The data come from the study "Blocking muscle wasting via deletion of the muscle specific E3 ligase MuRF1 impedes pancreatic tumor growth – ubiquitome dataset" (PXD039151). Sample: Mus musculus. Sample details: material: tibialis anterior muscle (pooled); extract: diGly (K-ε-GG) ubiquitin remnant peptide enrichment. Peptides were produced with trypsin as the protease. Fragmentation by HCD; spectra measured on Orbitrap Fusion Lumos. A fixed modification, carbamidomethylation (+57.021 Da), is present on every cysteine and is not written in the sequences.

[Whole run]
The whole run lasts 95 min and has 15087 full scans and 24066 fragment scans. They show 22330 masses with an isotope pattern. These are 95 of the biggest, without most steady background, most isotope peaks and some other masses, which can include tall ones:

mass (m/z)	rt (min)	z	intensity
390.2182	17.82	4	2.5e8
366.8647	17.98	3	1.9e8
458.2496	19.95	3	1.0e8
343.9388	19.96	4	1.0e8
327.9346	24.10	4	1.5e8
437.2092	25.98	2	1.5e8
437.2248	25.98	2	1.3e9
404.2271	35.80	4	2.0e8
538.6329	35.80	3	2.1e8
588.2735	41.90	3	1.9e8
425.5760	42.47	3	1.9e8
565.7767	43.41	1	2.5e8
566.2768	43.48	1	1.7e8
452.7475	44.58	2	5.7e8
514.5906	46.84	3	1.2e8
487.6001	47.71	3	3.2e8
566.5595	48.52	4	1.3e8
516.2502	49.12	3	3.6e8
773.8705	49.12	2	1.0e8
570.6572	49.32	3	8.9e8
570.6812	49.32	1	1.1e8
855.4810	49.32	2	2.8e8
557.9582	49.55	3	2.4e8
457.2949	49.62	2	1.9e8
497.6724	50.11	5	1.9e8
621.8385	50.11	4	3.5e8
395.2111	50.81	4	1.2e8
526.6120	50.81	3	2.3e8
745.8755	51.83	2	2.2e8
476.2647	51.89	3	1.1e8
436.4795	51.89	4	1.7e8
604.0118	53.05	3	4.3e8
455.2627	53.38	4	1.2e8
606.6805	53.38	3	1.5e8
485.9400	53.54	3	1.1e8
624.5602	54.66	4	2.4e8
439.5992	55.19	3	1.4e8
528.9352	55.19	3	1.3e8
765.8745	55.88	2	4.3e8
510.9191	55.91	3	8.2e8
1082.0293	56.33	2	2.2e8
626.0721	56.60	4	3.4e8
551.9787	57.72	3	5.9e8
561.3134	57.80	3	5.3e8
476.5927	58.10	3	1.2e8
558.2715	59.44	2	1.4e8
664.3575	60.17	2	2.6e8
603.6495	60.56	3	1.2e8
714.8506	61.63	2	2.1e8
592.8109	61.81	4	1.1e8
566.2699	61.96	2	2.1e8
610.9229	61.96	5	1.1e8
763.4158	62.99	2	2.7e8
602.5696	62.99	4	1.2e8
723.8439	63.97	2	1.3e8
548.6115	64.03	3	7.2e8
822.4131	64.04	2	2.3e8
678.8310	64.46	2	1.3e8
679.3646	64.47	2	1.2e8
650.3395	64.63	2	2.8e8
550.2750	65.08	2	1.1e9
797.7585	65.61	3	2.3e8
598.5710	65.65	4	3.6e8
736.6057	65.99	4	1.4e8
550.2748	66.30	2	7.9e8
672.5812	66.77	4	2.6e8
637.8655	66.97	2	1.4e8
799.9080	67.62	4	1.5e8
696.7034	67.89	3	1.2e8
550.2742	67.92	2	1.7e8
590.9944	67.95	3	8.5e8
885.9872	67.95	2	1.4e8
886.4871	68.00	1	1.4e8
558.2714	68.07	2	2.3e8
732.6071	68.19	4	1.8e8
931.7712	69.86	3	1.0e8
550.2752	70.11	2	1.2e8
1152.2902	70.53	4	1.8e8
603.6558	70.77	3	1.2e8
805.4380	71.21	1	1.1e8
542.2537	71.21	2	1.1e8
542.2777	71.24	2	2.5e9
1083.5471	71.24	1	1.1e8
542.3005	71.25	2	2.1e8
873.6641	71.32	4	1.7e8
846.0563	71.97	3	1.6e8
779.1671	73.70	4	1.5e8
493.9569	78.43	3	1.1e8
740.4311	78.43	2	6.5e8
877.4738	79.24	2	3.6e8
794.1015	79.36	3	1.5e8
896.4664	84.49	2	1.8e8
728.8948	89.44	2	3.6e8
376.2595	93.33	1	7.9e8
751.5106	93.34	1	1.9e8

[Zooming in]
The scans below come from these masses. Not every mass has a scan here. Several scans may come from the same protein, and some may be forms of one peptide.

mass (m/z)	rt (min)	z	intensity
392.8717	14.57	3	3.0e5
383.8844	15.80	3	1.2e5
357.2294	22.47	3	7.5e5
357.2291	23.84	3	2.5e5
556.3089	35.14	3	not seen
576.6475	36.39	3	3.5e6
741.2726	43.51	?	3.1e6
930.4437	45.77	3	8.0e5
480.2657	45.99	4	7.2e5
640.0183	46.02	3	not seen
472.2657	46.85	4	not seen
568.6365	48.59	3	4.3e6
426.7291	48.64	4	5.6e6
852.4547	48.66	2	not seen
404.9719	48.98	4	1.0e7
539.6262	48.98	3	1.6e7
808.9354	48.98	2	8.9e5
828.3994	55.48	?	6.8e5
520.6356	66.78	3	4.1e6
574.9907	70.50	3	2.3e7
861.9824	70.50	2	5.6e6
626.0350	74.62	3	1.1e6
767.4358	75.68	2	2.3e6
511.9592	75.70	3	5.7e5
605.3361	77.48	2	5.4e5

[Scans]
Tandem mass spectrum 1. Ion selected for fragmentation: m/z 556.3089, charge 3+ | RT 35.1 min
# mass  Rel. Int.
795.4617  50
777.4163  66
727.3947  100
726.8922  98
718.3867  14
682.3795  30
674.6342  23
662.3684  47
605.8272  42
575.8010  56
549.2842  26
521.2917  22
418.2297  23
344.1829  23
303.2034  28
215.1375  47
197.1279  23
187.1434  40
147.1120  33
Top candidate: no confident match

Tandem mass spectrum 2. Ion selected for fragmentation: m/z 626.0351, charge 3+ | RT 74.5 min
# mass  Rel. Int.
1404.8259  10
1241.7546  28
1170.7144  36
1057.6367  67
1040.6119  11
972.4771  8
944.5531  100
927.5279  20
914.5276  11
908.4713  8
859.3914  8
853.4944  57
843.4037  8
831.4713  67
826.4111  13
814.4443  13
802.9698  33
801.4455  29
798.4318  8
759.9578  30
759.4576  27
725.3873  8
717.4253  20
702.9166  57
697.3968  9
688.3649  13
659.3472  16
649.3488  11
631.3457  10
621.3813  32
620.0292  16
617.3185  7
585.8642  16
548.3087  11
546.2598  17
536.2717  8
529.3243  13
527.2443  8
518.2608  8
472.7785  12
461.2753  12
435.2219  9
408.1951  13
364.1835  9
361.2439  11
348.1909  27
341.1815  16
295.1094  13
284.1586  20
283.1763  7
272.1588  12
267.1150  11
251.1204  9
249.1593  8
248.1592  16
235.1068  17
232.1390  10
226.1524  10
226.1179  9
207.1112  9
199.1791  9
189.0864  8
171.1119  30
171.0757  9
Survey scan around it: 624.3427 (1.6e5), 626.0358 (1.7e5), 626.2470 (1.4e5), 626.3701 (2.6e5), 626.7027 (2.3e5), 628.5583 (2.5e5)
Top candidate: GLTSLYALILNNNKLTK (0.99)
From: Asporin (Aspn, Q99MQ4)
Peak identities: 248.1592 y2, 361.2439 y3, 717.4253 y6, 831.4713 y7, 944.5531 y8, 472.7785 y8^2, 1057.6367 y9, 529.3243 y9^2, 1170.7144 y10, 585.8642 y10^2, 1241.7546 y11, 621.3813 y11^2, 1404.8259 y12, 702.9166 y12^2, 759.4576 y13^2, 802.9698 y14^2, 853.4944 y15^2, 171.1119 b2, 272.1588 b3, 814.4443 y7-17, 927.5279 y8-17, 1040.6119 y9-17, 341.1815 b4-18, 617.3185 b6-18, 688.3649 b7-18, 801.4455 b8-18, 914.5276 b9-18, 620.0292 precursor-18^3, 171.0757 TS-18 internal, 189.0864 TS internal, 207.1112 YA-28 internal, 235.1068 YA internal, 348.1909 LYA internal, 364.1835 SLY internal, 435.2219 SLYA internal, 461.2753 LYAL internal, 759.9578 y13^2 13C

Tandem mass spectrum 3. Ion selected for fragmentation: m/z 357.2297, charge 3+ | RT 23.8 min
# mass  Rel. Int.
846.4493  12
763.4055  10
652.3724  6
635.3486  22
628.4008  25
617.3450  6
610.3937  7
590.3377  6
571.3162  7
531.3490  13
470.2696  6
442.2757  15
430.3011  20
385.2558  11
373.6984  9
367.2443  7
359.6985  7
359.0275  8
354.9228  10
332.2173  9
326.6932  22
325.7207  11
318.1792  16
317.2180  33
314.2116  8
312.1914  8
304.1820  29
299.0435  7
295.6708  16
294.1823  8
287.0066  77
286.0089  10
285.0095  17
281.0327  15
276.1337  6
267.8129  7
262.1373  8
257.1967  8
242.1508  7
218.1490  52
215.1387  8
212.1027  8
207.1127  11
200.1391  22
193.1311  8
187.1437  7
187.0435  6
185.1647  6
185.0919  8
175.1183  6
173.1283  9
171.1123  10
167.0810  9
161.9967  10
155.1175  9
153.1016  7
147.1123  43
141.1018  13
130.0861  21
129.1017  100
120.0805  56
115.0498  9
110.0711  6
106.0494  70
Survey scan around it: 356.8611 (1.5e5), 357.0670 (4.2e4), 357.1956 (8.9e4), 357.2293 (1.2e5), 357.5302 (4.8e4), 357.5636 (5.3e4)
Top candidate: AK[+114.0429]KPTLVAK (0.50); or AKK[+114.0429]PTLVAK (0.45)
The doubt is over which residue is modified.
From: Elongation factor 1-delta (Eef1d, P57776)
Peak identities for the first candidate: 147.1123 y1, 218.1490 y2, 317.2180 y3, 430.3011 y4, 531.3490 y5, 628.4008 y6, 442.2757 b3, 129.1017 y1-18, 130.0861 y1-17, 200.1391 y2-18, 610.3937 y6-18, 294.1823 PTL-18 internal, 312.1914 PTL internal

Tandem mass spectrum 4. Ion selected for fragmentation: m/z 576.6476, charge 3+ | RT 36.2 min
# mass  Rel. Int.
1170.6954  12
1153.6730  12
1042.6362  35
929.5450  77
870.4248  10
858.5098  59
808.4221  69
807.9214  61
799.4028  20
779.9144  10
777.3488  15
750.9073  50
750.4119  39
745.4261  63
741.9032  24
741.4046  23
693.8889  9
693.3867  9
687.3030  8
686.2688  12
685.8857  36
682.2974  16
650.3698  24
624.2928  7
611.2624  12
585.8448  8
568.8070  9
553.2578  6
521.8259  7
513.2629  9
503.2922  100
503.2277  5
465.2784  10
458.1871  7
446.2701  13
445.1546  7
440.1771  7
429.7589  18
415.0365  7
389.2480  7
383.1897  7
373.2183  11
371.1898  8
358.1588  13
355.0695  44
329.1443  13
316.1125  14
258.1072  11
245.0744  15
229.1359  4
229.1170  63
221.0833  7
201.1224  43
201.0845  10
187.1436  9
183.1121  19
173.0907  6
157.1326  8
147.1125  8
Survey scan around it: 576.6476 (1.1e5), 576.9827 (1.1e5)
Top candidate: LDEEIAQKNNALK[+114.0429]K (0.55); or LDEEIAQKNNALKK[+114.0429] (0.30)
The doubt is over which residue is modified.
From: Myosin-11 (Myh11, O08638)
Peak identities for the first candidate: 147.1125 y1, 389.2480 y2, 929.5450 y7, 465.2784 y7^2, 685.8857 y11^2, 750.4119 y12^2, 807.9214 y13^2, 229.1170 b2, 358.1588 b3, 741.4046 y12-18^2, 741.9032 y12-17^2, 799.4028 y13-17^2, 201.1224 a2, 750.9073 y12^2 13C, 808.4221 y13^2 13C

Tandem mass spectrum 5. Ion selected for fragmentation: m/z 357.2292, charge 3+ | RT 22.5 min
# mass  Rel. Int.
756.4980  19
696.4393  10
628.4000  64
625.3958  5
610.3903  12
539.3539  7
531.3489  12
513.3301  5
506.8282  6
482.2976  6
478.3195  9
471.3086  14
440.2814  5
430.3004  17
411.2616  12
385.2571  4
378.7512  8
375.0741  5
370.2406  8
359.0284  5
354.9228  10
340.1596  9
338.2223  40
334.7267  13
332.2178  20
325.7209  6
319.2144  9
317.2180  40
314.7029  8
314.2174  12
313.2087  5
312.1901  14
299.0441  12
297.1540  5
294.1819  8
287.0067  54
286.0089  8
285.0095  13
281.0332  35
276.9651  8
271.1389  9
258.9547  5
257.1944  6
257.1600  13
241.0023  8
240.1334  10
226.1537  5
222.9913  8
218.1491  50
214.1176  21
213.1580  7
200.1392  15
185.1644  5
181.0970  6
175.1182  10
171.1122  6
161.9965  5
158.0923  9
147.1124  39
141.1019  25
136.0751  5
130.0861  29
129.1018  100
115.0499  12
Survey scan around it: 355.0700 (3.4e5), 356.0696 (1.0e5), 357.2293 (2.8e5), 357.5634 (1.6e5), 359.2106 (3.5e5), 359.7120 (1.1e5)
Top candidate: AK[+114.0429]KPTLVAK (0.99)
From: Elongation factor 1-delta (Eef1d, P57776)
Peak identities: 147.1124 y1, 218.1491 y2, 317.2180 y3, 430.3004 y4, 531.3489 y5, 628.4000 y6, 314.7029 y6^2, 756.4980 y7, 378.7512 y7^2, 129.1018 y1-18, 130.0861 y1-17, 200.1392 y2-18, 610.3903 y6-18, 370.2406 y7-17^2, 297.1540 b2-17, 294.1819 PTL-18 internal, 312.1901 PTL internal, 411.2616 PTLV internal, 482.2976 PTLVA internal

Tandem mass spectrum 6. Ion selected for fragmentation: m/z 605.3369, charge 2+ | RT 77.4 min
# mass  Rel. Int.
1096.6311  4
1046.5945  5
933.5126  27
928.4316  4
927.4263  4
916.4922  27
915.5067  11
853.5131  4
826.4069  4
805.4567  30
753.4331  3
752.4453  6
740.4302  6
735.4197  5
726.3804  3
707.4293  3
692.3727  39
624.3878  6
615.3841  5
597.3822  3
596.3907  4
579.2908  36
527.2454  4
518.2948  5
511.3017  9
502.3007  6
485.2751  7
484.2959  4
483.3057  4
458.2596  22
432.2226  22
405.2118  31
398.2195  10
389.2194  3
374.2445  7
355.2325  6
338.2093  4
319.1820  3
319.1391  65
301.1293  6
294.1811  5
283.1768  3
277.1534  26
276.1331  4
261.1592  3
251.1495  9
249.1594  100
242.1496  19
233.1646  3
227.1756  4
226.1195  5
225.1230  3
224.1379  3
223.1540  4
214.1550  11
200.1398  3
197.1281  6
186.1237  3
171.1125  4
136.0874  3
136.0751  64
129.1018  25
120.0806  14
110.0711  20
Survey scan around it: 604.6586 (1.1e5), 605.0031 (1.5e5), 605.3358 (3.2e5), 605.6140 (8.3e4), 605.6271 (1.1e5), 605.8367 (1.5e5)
Top candidate: YLQIIFLHY (0.99)
From: Asporin (Aspn, Q99MQ4)
Peak identities: 319.1391 y2, 432.2226 y3, 579.2908 y4, 692.3727 y5, 805.4567 y6, 933.5126 y7, 1046.5945 y8, 277.1534 b2, 405.2118 b3, 518.2948 b4, 301.1293 y2-18, 916.4922 y7-17, 249.1594 a2, 214.1550 LQ-28 internal, 223.1540 LH-28 internal, 227.1756 II internal, 233.1646 IF-28 internal, 242.1496 LQ internal, 251.1495 LH internal, 261.1592 IF internal, 355.2325 LQI internal, 374.2445 IIF internal, 398.2195 FLH internal, 502.3007 QIIF internal, 511.3017 IFLH internal, 110.0711 immonium H, 120.0806 immonium F, 136.0751 immonium Y

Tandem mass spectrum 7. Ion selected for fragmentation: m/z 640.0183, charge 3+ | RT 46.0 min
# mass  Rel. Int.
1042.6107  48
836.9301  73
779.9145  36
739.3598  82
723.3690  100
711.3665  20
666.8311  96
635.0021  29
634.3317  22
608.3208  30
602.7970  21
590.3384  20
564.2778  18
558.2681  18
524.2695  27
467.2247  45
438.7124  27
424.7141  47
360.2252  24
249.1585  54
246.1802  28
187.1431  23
Top candidate: LRNW[+31.9898]HHGLSAQILNVK (0.85)
From: Isoform 5 of LIM domain-binding protein 3 (Ldb3, Q9JKS4-5)
Peak identities: 246.1802 y2, 360.2252 y3, 1042.6107 y10, 590.3384 y11^2, 739.3598 b5, 438.7124 b6^2, 467.2247 b7^2, 602.7970 b10^2, 666.8311 b11^2, 723.3690 b12^2, 779.9145 b13^2, 836.9301 b14^2, 558.2681 b9-18^2, 711.3665 a5, 634.3317 precursor-17^3

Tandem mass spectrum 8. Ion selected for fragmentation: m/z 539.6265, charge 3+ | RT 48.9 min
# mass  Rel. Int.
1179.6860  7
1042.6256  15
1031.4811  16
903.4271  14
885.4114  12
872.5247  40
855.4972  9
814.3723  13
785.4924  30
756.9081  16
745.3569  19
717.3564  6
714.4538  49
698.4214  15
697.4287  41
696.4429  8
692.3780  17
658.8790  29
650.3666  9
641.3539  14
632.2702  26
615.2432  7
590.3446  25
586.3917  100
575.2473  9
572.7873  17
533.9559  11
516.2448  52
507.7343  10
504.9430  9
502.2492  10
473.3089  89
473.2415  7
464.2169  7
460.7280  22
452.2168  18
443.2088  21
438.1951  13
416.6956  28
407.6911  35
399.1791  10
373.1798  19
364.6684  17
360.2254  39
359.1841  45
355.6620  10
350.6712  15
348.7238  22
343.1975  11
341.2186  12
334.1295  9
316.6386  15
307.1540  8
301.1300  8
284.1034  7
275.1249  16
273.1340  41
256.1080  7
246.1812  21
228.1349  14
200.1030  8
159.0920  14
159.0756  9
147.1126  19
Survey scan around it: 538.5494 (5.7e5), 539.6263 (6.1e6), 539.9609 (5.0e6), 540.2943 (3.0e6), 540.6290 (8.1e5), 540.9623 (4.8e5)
Compared with scan 7, the neutral mass is about 301.18 Da lighter. Shared peaks include scan 7's y2, y3, y10 and y11^2. Shifted by that mass, divided by the ion's charge: that scan's b5 to 438.1951 (b3 here), b7^2 to 316.6386 (b5^2 here), b10^2 to 452.2168 (b8^2 here), b11^2 to 516.2448 (b9^2 here), b12^2 to 572.7873 (b10^2 here).
Top candidate: NWHHGLSAQILNVK (0.99)
From: Isoform 5 of LIM domain-binding protein 3 (Ldb3, Q9JKS4-5)
Peak identities: 147.1126 y1, 246.1812 y2, 360.2254 y3, 473.3089 y4, 586.3917 y5, 714.4538 y6, 785.4924 y7, 872.5247 y8, 1042.6256 y10, 1179.6860 y11, 590.3446 y11^2, 658.8790 y12^2, 301.1300 b2, 438.1951 b3, 575.2473 b4, 632.2702 b5, 316.6386 b5^2, 745.3569 b6, 373.1798 b6^2, 416.6956 b7^2, 903.4271 b8, 452.2168 b8^2, 1031.4811 b9, 516.2448 b9^2, 572.7873 b10^2, 343.1975 y3-17, 697.4287 y6-17, 855.4972 y8-17, 650.3666 y12-17^2, 284.1034 b2-17, 615.2432 b5-17, 364.6684 b6-17^2, 814.3723 b7-18, 407.6911 b7-18^2, 885.4114 b8-18, 443.2088 b8-18^2, 507.7343 b9-17^2, 273.1340 a2, 717.3564 a6, 533.9559 precursor-17^3, 159.0756 SA internal, 200.1030 AQ internal, 228.1349 LN internal, 275.1249 HH internal, 341.2186 ILN internal, 159.0920 immonium W

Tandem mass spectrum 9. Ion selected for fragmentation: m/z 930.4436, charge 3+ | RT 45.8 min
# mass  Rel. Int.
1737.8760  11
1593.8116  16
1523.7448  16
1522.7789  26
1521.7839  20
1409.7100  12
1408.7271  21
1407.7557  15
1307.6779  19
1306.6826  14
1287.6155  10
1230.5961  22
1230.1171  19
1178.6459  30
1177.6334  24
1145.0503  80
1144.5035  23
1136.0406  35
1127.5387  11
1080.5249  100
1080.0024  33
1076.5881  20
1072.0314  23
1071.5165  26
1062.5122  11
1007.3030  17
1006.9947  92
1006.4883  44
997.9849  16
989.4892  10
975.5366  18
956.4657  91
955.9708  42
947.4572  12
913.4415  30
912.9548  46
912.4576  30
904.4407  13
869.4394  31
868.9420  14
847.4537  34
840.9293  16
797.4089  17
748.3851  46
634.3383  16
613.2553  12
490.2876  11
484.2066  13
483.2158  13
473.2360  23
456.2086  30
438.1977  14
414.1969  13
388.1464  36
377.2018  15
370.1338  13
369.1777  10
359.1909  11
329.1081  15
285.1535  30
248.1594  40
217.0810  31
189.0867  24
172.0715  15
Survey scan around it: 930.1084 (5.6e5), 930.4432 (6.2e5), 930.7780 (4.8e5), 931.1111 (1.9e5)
Top candidate: not identified
Some peaks fit a peptide that may have been co-isolated: SENGLEFTSSGSANTETTKVNGSLETK (3+, m/z 930.11): 217.0810 b2, 248.1594 y2, 377.2018 y3, 388.1464 b4, 490.2876 y4, 634.3383 y6, 748.3851 y7, 847.4537 y8, 1076.5881 y10, 1306.6826 y12, 1521.7839 y14

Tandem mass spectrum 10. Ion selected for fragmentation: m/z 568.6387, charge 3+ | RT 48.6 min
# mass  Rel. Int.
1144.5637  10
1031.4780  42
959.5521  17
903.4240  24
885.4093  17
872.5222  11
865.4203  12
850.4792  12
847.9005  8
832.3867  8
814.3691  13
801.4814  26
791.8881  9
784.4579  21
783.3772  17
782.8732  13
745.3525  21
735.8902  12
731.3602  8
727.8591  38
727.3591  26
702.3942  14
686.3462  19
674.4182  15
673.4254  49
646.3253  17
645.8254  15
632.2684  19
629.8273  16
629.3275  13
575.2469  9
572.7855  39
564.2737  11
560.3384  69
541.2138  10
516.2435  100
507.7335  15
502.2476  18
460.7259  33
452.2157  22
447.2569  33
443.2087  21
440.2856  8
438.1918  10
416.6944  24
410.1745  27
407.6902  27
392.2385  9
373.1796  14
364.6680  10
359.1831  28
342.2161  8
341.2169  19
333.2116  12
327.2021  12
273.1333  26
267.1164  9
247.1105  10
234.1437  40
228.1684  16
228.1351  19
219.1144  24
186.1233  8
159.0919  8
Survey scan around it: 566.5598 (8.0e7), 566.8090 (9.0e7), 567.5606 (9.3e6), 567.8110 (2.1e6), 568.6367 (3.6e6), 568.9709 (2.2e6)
Relative to scan 8, this peptide measures about 87.04 Da heavier. Recurring here: scan 8's b6, b6^2, b7^2, b8, b8^2, b9, b9^2 and b10^2. Moved by the same mass: that scan's y1 to 234.1437 (y2 here), y2 to 333.2116 (y3 here), y3 to 447.2569 (y4 here), y4 to 560.3384 (y5 here), y5 to 673.4254 (y6 here).
Top candidate: NWHHGLSAQILNVKS (0.99)
From: Isoform 5 of LIM domain-binding protein 3 (Ldb3, Q9JKS4-5)
Peak identities: 234.1437 y2, 333.2116 y3, 447.2569 y4, 560.3384 y5, 673.4254 y6, 801.4814 y7, 872.5222 y8, 959.5521 y9, 702.3942 y13^2, 438.1918 b3, 575.2469 b4, 632.2684 b5, 745.3525 b6, 373.1796 b6^2, 832.3867 b7, 416.6944 b7^2, 903.4240 b8, 452.2157 b8^2, 1031.4780 b9, 516.2435 b9^2, 1144.5637 b10, 572.7855 b10^2, 629.3275 b11^2, 686.3462 b12^2, 735.8902 b13^2, 784.4579 y7-17, 392.2385 y7-18^2, 364.6680 b6-17^2, 814.3691 b7-18, 407.6902 b7-18^2, 885.4093 b8-18, 443.2087 b8-18^2, 507.7335 b9-17^2, 564.2737 b10-17^2, 727.3591 b13-17^2, 273.1333 a2, 228.1351 LN internal, 228.1684 VK internal, 327.2021 LNV internal, 341.2169 ILN internal, 342.2161 NVK internal, 440.2856 ILNV internal, 159.0919 immonium W, 629.8273 b11^2 13C, 727.8591 b13-17^2 13C

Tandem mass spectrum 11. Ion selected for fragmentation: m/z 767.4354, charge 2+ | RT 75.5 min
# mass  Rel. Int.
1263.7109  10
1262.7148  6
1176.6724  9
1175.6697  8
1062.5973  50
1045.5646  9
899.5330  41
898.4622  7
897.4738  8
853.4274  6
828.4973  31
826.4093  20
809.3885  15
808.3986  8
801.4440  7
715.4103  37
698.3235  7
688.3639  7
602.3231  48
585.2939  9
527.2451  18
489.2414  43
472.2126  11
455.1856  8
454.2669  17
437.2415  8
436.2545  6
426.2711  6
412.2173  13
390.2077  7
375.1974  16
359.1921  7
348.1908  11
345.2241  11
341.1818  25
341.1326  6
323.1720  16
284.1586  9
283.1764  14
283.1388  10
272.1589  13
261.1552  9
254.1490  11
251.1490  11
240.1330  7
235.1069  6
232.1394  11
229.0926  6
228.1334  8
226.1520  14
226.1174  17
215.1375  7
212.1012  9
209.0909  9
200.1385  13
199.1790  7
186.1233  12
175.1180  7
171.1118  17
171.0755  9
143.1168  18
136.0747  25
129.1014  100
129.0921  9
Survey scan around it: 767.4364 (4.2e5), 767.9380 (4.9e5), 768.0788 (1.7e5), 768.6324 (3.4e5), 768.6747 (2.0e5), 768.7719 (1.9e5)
Against scan 2, the neutral mass is about 342.23 Da lighter. Recurring here: that scan's b2 and b3. Moved by the same mass: scan 2's y6 to 375.1974 (y3 here), y7 to 489.2414 (y4 here), y8 to 602.3231 (y5 here), y9 to 715.4103 (y6 here), y10 to 828.4973 (y7 here).
Top candidate: GLTSLYALILNNNK (0.99)
From: Asporin (Aspn, Q99MQ4)
Peak identities: 261.1552 y2, 375.1974 y3, 489.2414 y4, 602.3231 y5, 715.4103 y6, 828.4973 y7, 899.5330 y8, 1062.5973 y9, 1175.6697 y10, 1262.7148 y11, 171.1118 b2, 272.1589 b3, 359.1921 b4, 129.1014 y1-18, 472.2126 y4-17, 585.2939 y5-17, 1045.5646 y9-17, 254.1490 b3-18, 341.1818 b4-18, 454.2669 b5-18, 688.3639 b7-18, 801.4440 b8-18, 143.1168 a2, 200.1385 LN-28 internal, 215.1375 LT internal, 228.1334 LN internal, 229.0926 NN internal, 235.1069 YA internal, 348.1908 LYA internal, 136.0747 immonium Y, 1176.6724 y10 13C

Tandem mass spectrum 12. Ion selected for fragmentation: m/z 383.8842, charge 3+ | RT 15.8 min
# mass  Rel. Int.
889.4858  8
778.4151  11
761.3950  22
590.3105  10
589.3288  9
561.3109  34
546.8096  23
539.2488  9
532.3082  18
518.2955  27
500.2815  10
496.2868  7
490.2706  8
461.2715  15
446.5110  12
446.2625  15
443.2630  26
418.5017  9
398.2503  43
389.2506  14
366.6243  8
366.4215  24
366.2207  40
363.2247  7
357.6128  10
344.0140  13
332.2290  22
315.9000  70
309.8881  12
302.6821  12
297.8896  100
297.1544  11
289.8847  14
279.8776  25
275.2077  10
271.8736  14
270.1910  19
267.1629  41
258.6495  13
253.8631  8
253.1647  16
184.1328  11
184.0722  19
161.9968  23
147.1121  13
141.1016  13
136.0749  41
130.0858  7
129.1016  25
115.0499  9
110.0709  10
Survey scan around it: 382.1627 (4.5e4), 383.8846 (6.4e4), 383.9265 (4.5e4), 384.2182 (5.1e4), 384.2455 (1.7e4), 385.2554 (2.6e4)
Top candidate: LRQYAEK[+114.0429]K (0.99)
From: Elongation factor 1-delta (Eef1d, P57776)
Peak identities: 147.1121 y1, 389.2506 y2, 518.2955 y3, 589.3288 y4, 270.1910 b2, 398.2503 b3, 561.3109 b4, 761.3950 b6, 129.1016 y1-18, 130.0858 y1-17, 500.2815 y3-18, 253.1647 b2-17, 136.0749 immonium Y

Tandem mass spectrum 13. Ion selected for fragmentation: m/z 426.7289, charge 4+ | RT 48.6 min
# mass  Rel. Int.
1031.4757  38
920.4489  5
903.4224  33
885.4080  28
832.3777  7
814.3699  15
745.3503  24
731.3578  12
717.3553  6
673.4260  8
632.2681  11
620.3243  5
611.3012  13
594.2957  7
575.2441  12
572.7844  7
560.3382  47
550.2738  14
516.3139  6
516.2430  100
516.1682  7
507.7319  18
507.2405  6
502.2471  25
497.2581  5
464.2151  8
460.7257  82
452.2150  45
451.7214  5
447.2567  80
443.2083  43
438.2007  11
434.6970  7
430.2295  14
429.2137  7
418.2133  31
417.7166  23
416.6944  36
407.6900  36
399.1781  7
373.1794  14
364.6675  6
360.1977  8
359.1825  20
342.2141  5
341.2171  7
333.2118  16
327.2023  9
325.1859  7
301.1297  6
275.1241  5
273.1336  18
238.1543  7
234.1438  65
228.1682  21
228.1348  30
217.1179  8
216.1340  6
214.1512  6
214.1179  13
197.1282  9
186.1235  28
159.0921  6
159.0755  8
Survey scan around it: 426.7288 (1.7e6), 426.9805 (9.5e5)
Same neutral mass as scan 10, in a different charge state and at about the same time. Shared peaks include that scan's b9, b9^2, b10^2, y2, y3, y4, y5 and y6.
Top candidate: NWHHGLSAQILNVKS (0.99)
From: Isoform 5 of LIM domain-binding protein 3 (Ldb3, Q9JKS4-5)
Peak identities: 234.1438 y2, 333.2118 y3, 447.2567 y4, 560.3382 y5, 673.4260 y6, 301.1297 b2, 575.2441 b4, 632.2681 b5, 745.3503 b6, 373.1794 b6^2, 832.3777 b7, 416.6944 b7^2, 903.4224 b8, 452.2150 b8^2, 1031.4757 b9, 516.2430 b9^2, 572.7844 b10^2, 216.1340 y2-18, 217.1179 y2-17, 430.2295 y4-17, 364.6675 b6-17^2, 814.3699 b7-18, 407.6900 b7-18^2, 885.4080 b8-18, 443.2083 b8-18^2, 507.2405 b9-18^2, 507.7319 b9-17^2, 620.3243 b11-18^2, 273.1336 a2, 717.3553 a6, 159.0755 SA internal, 186.1235 NV-28 internal, 214.1179 NV internal, 228.1348 LN internal, 228.1682 VK internal, 275.1241 HH internal, 327.2023 LNV internal, 341.2171 ILN internal, 342.2141 NVK internal, 159.0921 immonium W

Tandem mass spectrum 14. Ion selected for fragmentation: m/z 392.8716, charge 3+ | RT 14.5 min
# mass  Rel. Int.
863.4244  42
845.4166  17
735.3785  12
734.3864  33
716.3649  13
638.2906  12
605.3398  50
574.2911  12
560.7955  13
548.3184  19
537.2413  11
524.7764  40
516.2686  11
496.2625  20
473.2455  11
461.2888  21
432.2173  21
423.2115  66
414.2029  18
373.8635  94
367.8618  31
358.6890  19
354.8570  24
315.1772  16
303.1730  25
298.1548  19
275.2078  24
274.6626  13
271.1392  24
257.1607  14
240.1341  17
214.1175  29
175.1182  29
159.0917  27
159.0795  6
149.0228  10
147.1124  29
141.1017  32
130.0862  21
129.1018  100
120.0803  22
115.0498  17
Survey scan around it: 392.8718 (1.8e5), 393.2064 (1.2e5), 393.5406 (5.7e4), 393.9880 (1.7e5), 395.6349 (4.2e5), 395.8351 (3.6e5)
Top candidate: AK[+114.0429]EEGSWKK (0.99)
From: Sodium/potassium-transporting ATPase subunit beta-1 (Atp1b1, P14094)
Peak identities: 147.1124 y1, 275.2078 y2, 461.2888 y3, 548.3184 y4, 274.6626 y4^2, 605.3398 y5, 303.1730 y5^2, 734.3864 y6, 863.4244 y7, 432.2173 y7^2, 129.1018 y1-18, 130.0862 y1-17, 716.3649 y6-18, 358.6890 y6-18^2, 845.4166 y7-18, 423.2115 y7-18^2, 159.0917 immonium W

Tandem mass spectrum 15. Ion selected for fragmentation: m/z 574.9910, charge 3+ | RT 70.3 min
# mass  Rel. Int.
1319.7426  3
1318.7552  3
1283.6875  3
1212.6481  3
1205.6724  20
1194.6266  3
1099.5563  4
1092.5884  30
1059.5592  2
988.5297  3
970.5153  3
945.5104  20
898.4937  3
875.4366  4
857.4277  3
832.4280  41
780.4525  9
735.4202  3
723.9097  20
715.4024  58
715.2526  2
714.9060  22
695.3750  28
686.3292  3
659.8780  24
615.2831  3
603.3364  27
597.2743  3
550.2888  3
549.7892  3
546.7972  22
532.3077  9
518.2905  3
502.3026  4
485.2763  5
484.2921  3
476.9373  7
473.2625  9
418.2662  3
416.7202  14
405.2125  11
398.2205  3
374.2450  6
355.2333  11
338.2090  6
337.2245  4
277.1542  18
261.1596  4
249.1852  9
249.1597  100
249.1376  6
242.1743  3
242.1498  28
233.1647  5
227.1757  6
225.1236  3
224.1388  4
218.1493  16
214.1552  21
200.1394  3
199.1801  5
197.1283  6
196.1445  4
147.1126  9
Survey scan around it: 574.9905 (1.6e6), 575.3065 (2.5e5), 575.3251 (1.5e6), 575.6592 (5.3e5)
Against scan 6, the neutral mass is about 513.29 Da heavier. Recurring here: scan 6's b2, b3 and b4. Shifted by that mass: that scan's y2 to 832.4280 (y7 here), y3 to 945.5104 (y8 here), y4 to 1092.5884 (y9 here), y5 to 1205.6724 (y10 here), y6 to 1318.7552 (y11 here).
Top candidate: YLQIIFLHYNSIAK (0.99)
From: Asporin (Aspn, Q99MQ4)
Peak identities: 147.1126 y1, 218.1493 y2, 418.2662 y4, 532.3077 y5, 695.3750 y6, 832.4280 y7, 416.7202 y7^2, 945.5104 y8, 473.2625 y8^2, 1092.5884 y9, 546.7972 y9^2, 1205.6724 y10, 603.3364 y10^2, 1318.7552 y11, 659.8780 y11^2, 723.9097 y12^2, 780.4525 y13^2, 277.1542 b2, 405.2125 b3, 518.2905 b4, 200.1394 y2-18, 714.9060 y12-18^2, 715.4024 y12-17^2, 249.1597 a2, 199.1801 II-28 internal, 214.1552 LQ-28 internal, 227.1757 II internal, 233.1647 IF-28 internal, 242.1498 LQ internal, 261.1596 IF internal, 355.2333 LQI internal, 374.2450 IIF internal, 398.2205 FLH internal, 502.3026 QIIF internal

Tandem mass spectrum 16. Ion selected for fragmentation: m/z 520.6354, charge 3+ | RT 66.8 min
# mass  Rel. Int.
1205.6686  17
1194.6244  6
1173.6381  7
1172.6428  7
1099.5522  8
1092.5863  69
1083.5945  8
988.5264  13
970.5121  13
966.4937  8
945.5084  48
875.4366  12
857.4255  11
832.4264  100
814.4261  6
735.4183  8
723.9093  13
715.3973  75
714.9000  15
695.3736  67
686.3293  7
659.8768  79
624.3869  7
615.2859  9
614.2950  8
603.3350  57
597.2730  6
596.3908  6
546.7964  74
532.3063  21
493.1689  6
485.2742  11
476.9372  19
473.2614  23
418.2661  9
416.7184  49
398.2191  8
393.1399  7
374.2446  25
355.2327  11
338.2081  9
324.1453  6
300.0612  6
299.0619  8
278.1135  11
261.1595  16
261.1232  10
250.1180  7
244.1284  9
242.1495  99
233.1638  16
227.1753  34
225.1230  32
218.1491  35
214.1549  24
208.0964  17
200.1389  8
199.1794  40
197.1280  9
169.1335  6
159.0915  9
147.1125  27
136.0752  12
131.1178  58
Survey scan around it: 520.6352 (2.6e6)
Relative to scan 15, the neutral mass is about 163.07 Da lighter. Recurring here: that scan's y8, y8^2, y9, y9^2, y10, y10^2, y11^2 and y12^2. Moved by the same mass: scan 15's b3 to 242.1495 (b2 here), b4 to 355.2327 (b3 here).
Top candidate: LQIIFLHYNSIAK (0.99)
From: Asporin (Aspn, Q99MQ4)
Peak identities: 147.1125 y1, 218.1491 y2, 418.2661 y4, 532.3063 y5, 695.3736 y6, 832.4264 y7, 416.7184 y7^2, 945.5084 y8, 473.2614 y8^2, 1092.5863 y9, 546.7964 y9^2, 1205.6686 y10, 603.3350 y10^2, 659.8768 y11^2, 723.9093 y12^2, 242.1495 b2, 355.2327 b3, 200.1389 y2-18, 814.4261 y7-18, 714.9000 y12-18^2, 715.3973 y12-17^2, 225.1230 b2-17, 338.2081 b3-17, 214.1549 a2, 199.1794 II-28 internal, 227.1753 II internal, 233.1638 IF-28 internal, 250.1180 YN-28 internal, 261.1595 IF internal, 278.1135 YN internal, 374.2446 IIF internal, 398.2191 FLH internal, 136.0752 immonium Y

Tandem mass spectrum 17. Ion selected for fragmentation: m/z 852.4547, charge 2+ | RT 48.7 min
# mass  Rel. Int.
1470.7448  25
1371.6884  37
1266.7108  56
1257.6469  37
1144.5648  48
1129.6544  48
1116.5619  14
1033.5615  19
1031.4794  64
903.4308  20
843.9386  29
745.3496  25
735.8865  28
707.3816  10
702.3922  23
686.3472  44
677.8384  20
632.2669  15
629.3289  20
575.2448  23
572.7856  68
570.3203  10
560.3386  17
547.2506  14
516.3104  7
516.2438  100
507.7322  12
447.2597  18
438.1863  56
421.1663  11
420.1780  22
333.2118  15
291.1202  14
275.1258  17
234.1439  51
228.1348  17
The same neutral mass as scan 10, at another charge and at about the same time. The peaks in common include scan 10's b11^2, b12^2, b13^2, y2, y3, y4, y5 and y13^2.
Top candidate: NWHHGLSAQILNVKS (0.99)
From: Isoform 5 of LIM domain-binding protein 3 (Ldb3, Q9JKS4-5)
Peak identities: 234.1439 y2, 333.2118 y3, 447.2597 y4, 560.3386 y5, 1129.6544 y11, 1266.7108 y12, 702.3922 y13^2, 438.1863 b3, 575.2448 b4, 632.2669 b5, 745.3496 b6, 903.4308 b8, 1031.4794 b9, 516.2438 b9^2, 1144.5648 b10, 572.7856 b10^2, 1257.6469 b11, 629.3289 b11^2, 1371.6884 b12, 686.3472 b12^2, 1470.7448 b13, 735.8865 b13^2, 420.1780 b3-18, 421.1663 b3-17, 507.7322 b9-17^2, 677.8384 b12-17^2, 547.2506 a4, 1116.5619 a10, 843.9386 precursor-17^2, 228.1348 LN internal, 275.1258 HH internal

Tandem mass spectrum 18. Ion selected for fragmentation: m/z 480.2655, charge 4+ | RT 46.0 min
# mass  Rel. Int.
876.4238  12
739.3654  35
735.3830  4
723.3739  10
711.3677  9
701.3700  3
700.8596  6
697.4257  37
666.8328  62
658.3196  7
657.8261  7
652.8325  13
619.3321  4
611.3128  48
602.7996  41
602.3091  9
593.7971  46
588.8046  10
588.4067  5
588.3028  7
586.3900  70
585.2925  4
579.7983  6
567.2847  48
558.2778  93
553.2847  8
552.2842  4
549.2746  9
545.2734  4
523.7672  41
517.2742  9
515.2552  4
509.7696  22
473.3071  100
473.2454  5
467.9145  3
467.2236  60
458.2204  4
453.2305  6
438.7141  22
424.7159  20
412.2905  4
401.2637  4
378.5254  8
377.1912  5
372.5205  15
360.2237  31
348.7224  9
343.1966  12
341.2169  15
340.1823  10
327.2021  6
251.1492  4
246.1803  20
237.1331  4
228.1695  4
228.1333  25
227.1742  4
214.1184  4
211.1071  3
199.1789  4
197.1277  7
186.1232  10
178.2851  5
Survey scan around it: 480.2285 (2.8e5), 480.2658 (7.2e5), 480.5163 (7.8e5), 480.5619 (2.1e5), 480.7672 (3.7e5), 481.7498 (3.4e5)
The same neutral mass as scan 7, in a different charge state and at about the same time. Recurring here: scan 7's b5, b6^2, b7^2, b10^2, b11^2, b12^2, y2 and y3.
Top candidate: LRNW[+31.9898]HHGLSAQILNVK (0.80)
From: Isoform 5 of LIM domain-binding protein 3 (Ldb3, Q9JKS4-5), if the peptide is right
Peak identities: 246.1803 y2, 360.2237 y3, 473.3071 y4, 586.3900 y5, 602.3091 b4, 739.3654 b5, 876.4238 b6, 438.7141 b6^2, 467.2236 b7^2, 523.7672 b8^2, 567.2847 b9^2, 378.5254 b9^3, 602.7996 b10^2, 666.8328 b11^2, 723.3739 b12^2, 228.1695 y2-18, 343.1966 y3-17, 697.4257 y6-17, 458.2204 b7-18^2, 515.2552 b8-17^2, 558.2778 b9-18^2, 593.7971 b10-18^2, 657.8261 b11-18^2, 658.3196 b11-17^2, 711.3677 a5, 186.1232 NV-28 internal, 199.1789 IL-28 internal, 214.1184 NV internal, 227.1742 IL internal, 228.1333 LN internal, 327.2021 LNV internal, 341.2169 ILN internal

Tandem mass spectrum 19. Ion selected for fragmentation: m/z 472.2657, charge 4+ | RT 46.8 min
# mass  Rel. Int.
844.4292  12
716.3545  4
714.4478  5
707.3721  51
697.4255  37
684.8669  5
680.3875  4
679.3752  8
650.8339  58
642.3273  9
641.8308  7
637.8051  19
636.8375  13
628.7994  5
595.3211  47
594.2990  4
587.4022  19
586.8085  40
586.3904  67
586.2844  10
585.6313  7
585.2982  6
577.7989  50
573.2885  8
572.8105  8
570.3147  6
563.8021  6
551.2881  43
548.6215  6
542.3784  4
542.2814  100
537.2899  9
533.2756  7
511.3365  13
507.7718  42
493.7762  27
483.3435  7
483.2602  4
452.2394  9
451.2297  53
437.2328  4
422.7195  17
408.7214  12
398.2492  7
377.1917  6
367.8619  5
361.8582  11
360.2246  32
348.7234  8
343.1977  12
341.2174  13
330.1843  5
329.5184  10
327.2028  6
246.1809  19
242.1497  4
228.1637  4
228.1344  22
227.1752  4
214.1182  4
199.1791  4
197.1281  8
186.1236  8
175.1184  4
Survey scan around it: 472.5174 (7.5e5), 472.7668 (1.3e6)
Against scan 7, the neutral mass is about 32.00 Da lighter. Recurring here: scan 7's y2 and y3. Shifted by that mass, divided by the ion's charge: scan 7's b5 to 707.3721, b6^2 to 422.7195, b7^2 to 451.2297, b10^2 to 586.8085, b11^2 to 650.8339.
Top candidate: LRNWHHGLSAQILNVK (0.90)
From: Isoform 5 of LIM domain-binding protein 3 (Ldb3, Q9JKS4-5)
Peak identities: 246.1809 y2, 360.2246 y3, 586.3904 y5, 714.4478 y6, 570.3147 b4, 707.3721 b5, 844.4292 b6, 422.7195 b6^2, 451.2297 b7^2, 507.7718 b8^2, 551.2881 b9^2, 367.8619 b9^3, 586.8085 b10^2, 650.8339 b11^2, 343.1977 y3-17, 697.4255 y6-17, 542.2814 b9-18^2, 577.7989 b10-18^2, 641.8308 b11-18^2, 642.3273 b11-17^2, 679.3752 a5, 186.1236 NV-28 internal, 199.1791 IL-28 internal, 214.1182 NV internal, 227.1752 IL internal, 228.1344 LN internal, 242.1497 QI internal, 327.2028 LNV internal, 341.2174 ILN internal

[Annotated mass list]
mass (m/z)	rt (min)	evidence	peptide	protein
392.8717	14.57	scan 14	AK[+114.0429]EEGSWKK	Atp1b1
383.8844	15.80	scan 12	LRQYAEK[+114.0429]K	Eef1d
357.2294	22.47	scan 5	AK[+114.0429]KPTLVAK	Eef1d
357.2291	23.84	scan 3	AK[+114.0429]KPTLVAK (site uncertain)	Eef1d
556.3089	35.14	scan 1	unlabelled	-
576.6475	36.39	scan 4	LDEEIAQKNNALK[+114.0429]K (site uncertain)	Myh11
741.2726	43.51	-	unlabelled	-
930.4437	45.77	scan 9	unlabelled	-
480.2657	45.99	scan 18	LRNW[+31.9898]HHGLSAQILNVK (uncertain)	Ldb3, if the peptide is right
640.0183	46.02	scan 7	LRNW[+31.9898]HHGLSAQILNVK	Ldb3
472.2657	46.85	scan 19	LRNWHHGLSAQILNVK	Ldb3
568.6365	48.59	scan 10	NWHHGLSAQILNVKS	Ldb3
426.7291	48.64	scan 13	NWHHGLSAQILNVKS	Ldb3
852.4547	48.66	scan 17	NWHHGLSAQILNVKS	Ldb3
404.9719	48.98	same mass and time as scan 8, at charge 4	NWHHGLSAQILNVK	Ldb3
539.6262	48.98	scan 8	NWHHGLSAQILNVK	Ldb3
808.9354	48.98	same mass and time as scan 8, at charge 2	NWHHGLSAQILNVK	Ldb3
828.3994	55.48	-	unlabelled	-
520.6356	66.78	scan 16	LQIIFLHYNSIAK	Aspn
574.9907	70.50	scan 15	YLQIIFLHYNSIAK	Aspn
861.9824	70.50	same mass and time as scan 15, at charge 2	YLQIIFLHYNSIAK	Aspn
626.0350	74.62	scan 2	GLTSLYALILNNNKLTK	Aspn
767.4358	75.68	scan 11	GLTSLYALILNNNK	Aspn
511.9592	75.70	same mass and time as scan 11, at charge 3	GLTSLYALILNNNK	Aspn
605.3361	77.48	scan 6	YLQIIFLHY	Aspn

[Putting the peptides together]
- Scans 2, 6, 11, 15 and 16: 5 peptides of Asporin (Aspn, Q99MQ4). These scans cover residues 117-133 and 306-319 of its 373 residues.
- Scans 3, 5 and 12: 2 peptides of Elongation factor 1-delta (Eef1d, P57776). These scans cover residues 179-195 of its 281 residues.
- Scans 7, 8, 10, 13, 17 and 19: 3 peptides of Isoform 5 of LIM domain-binding protein 3 (Ldb3, Q9JKS4-5). These scans cover residues 311-327 of its 327 residues. Scan 18 may belong here too.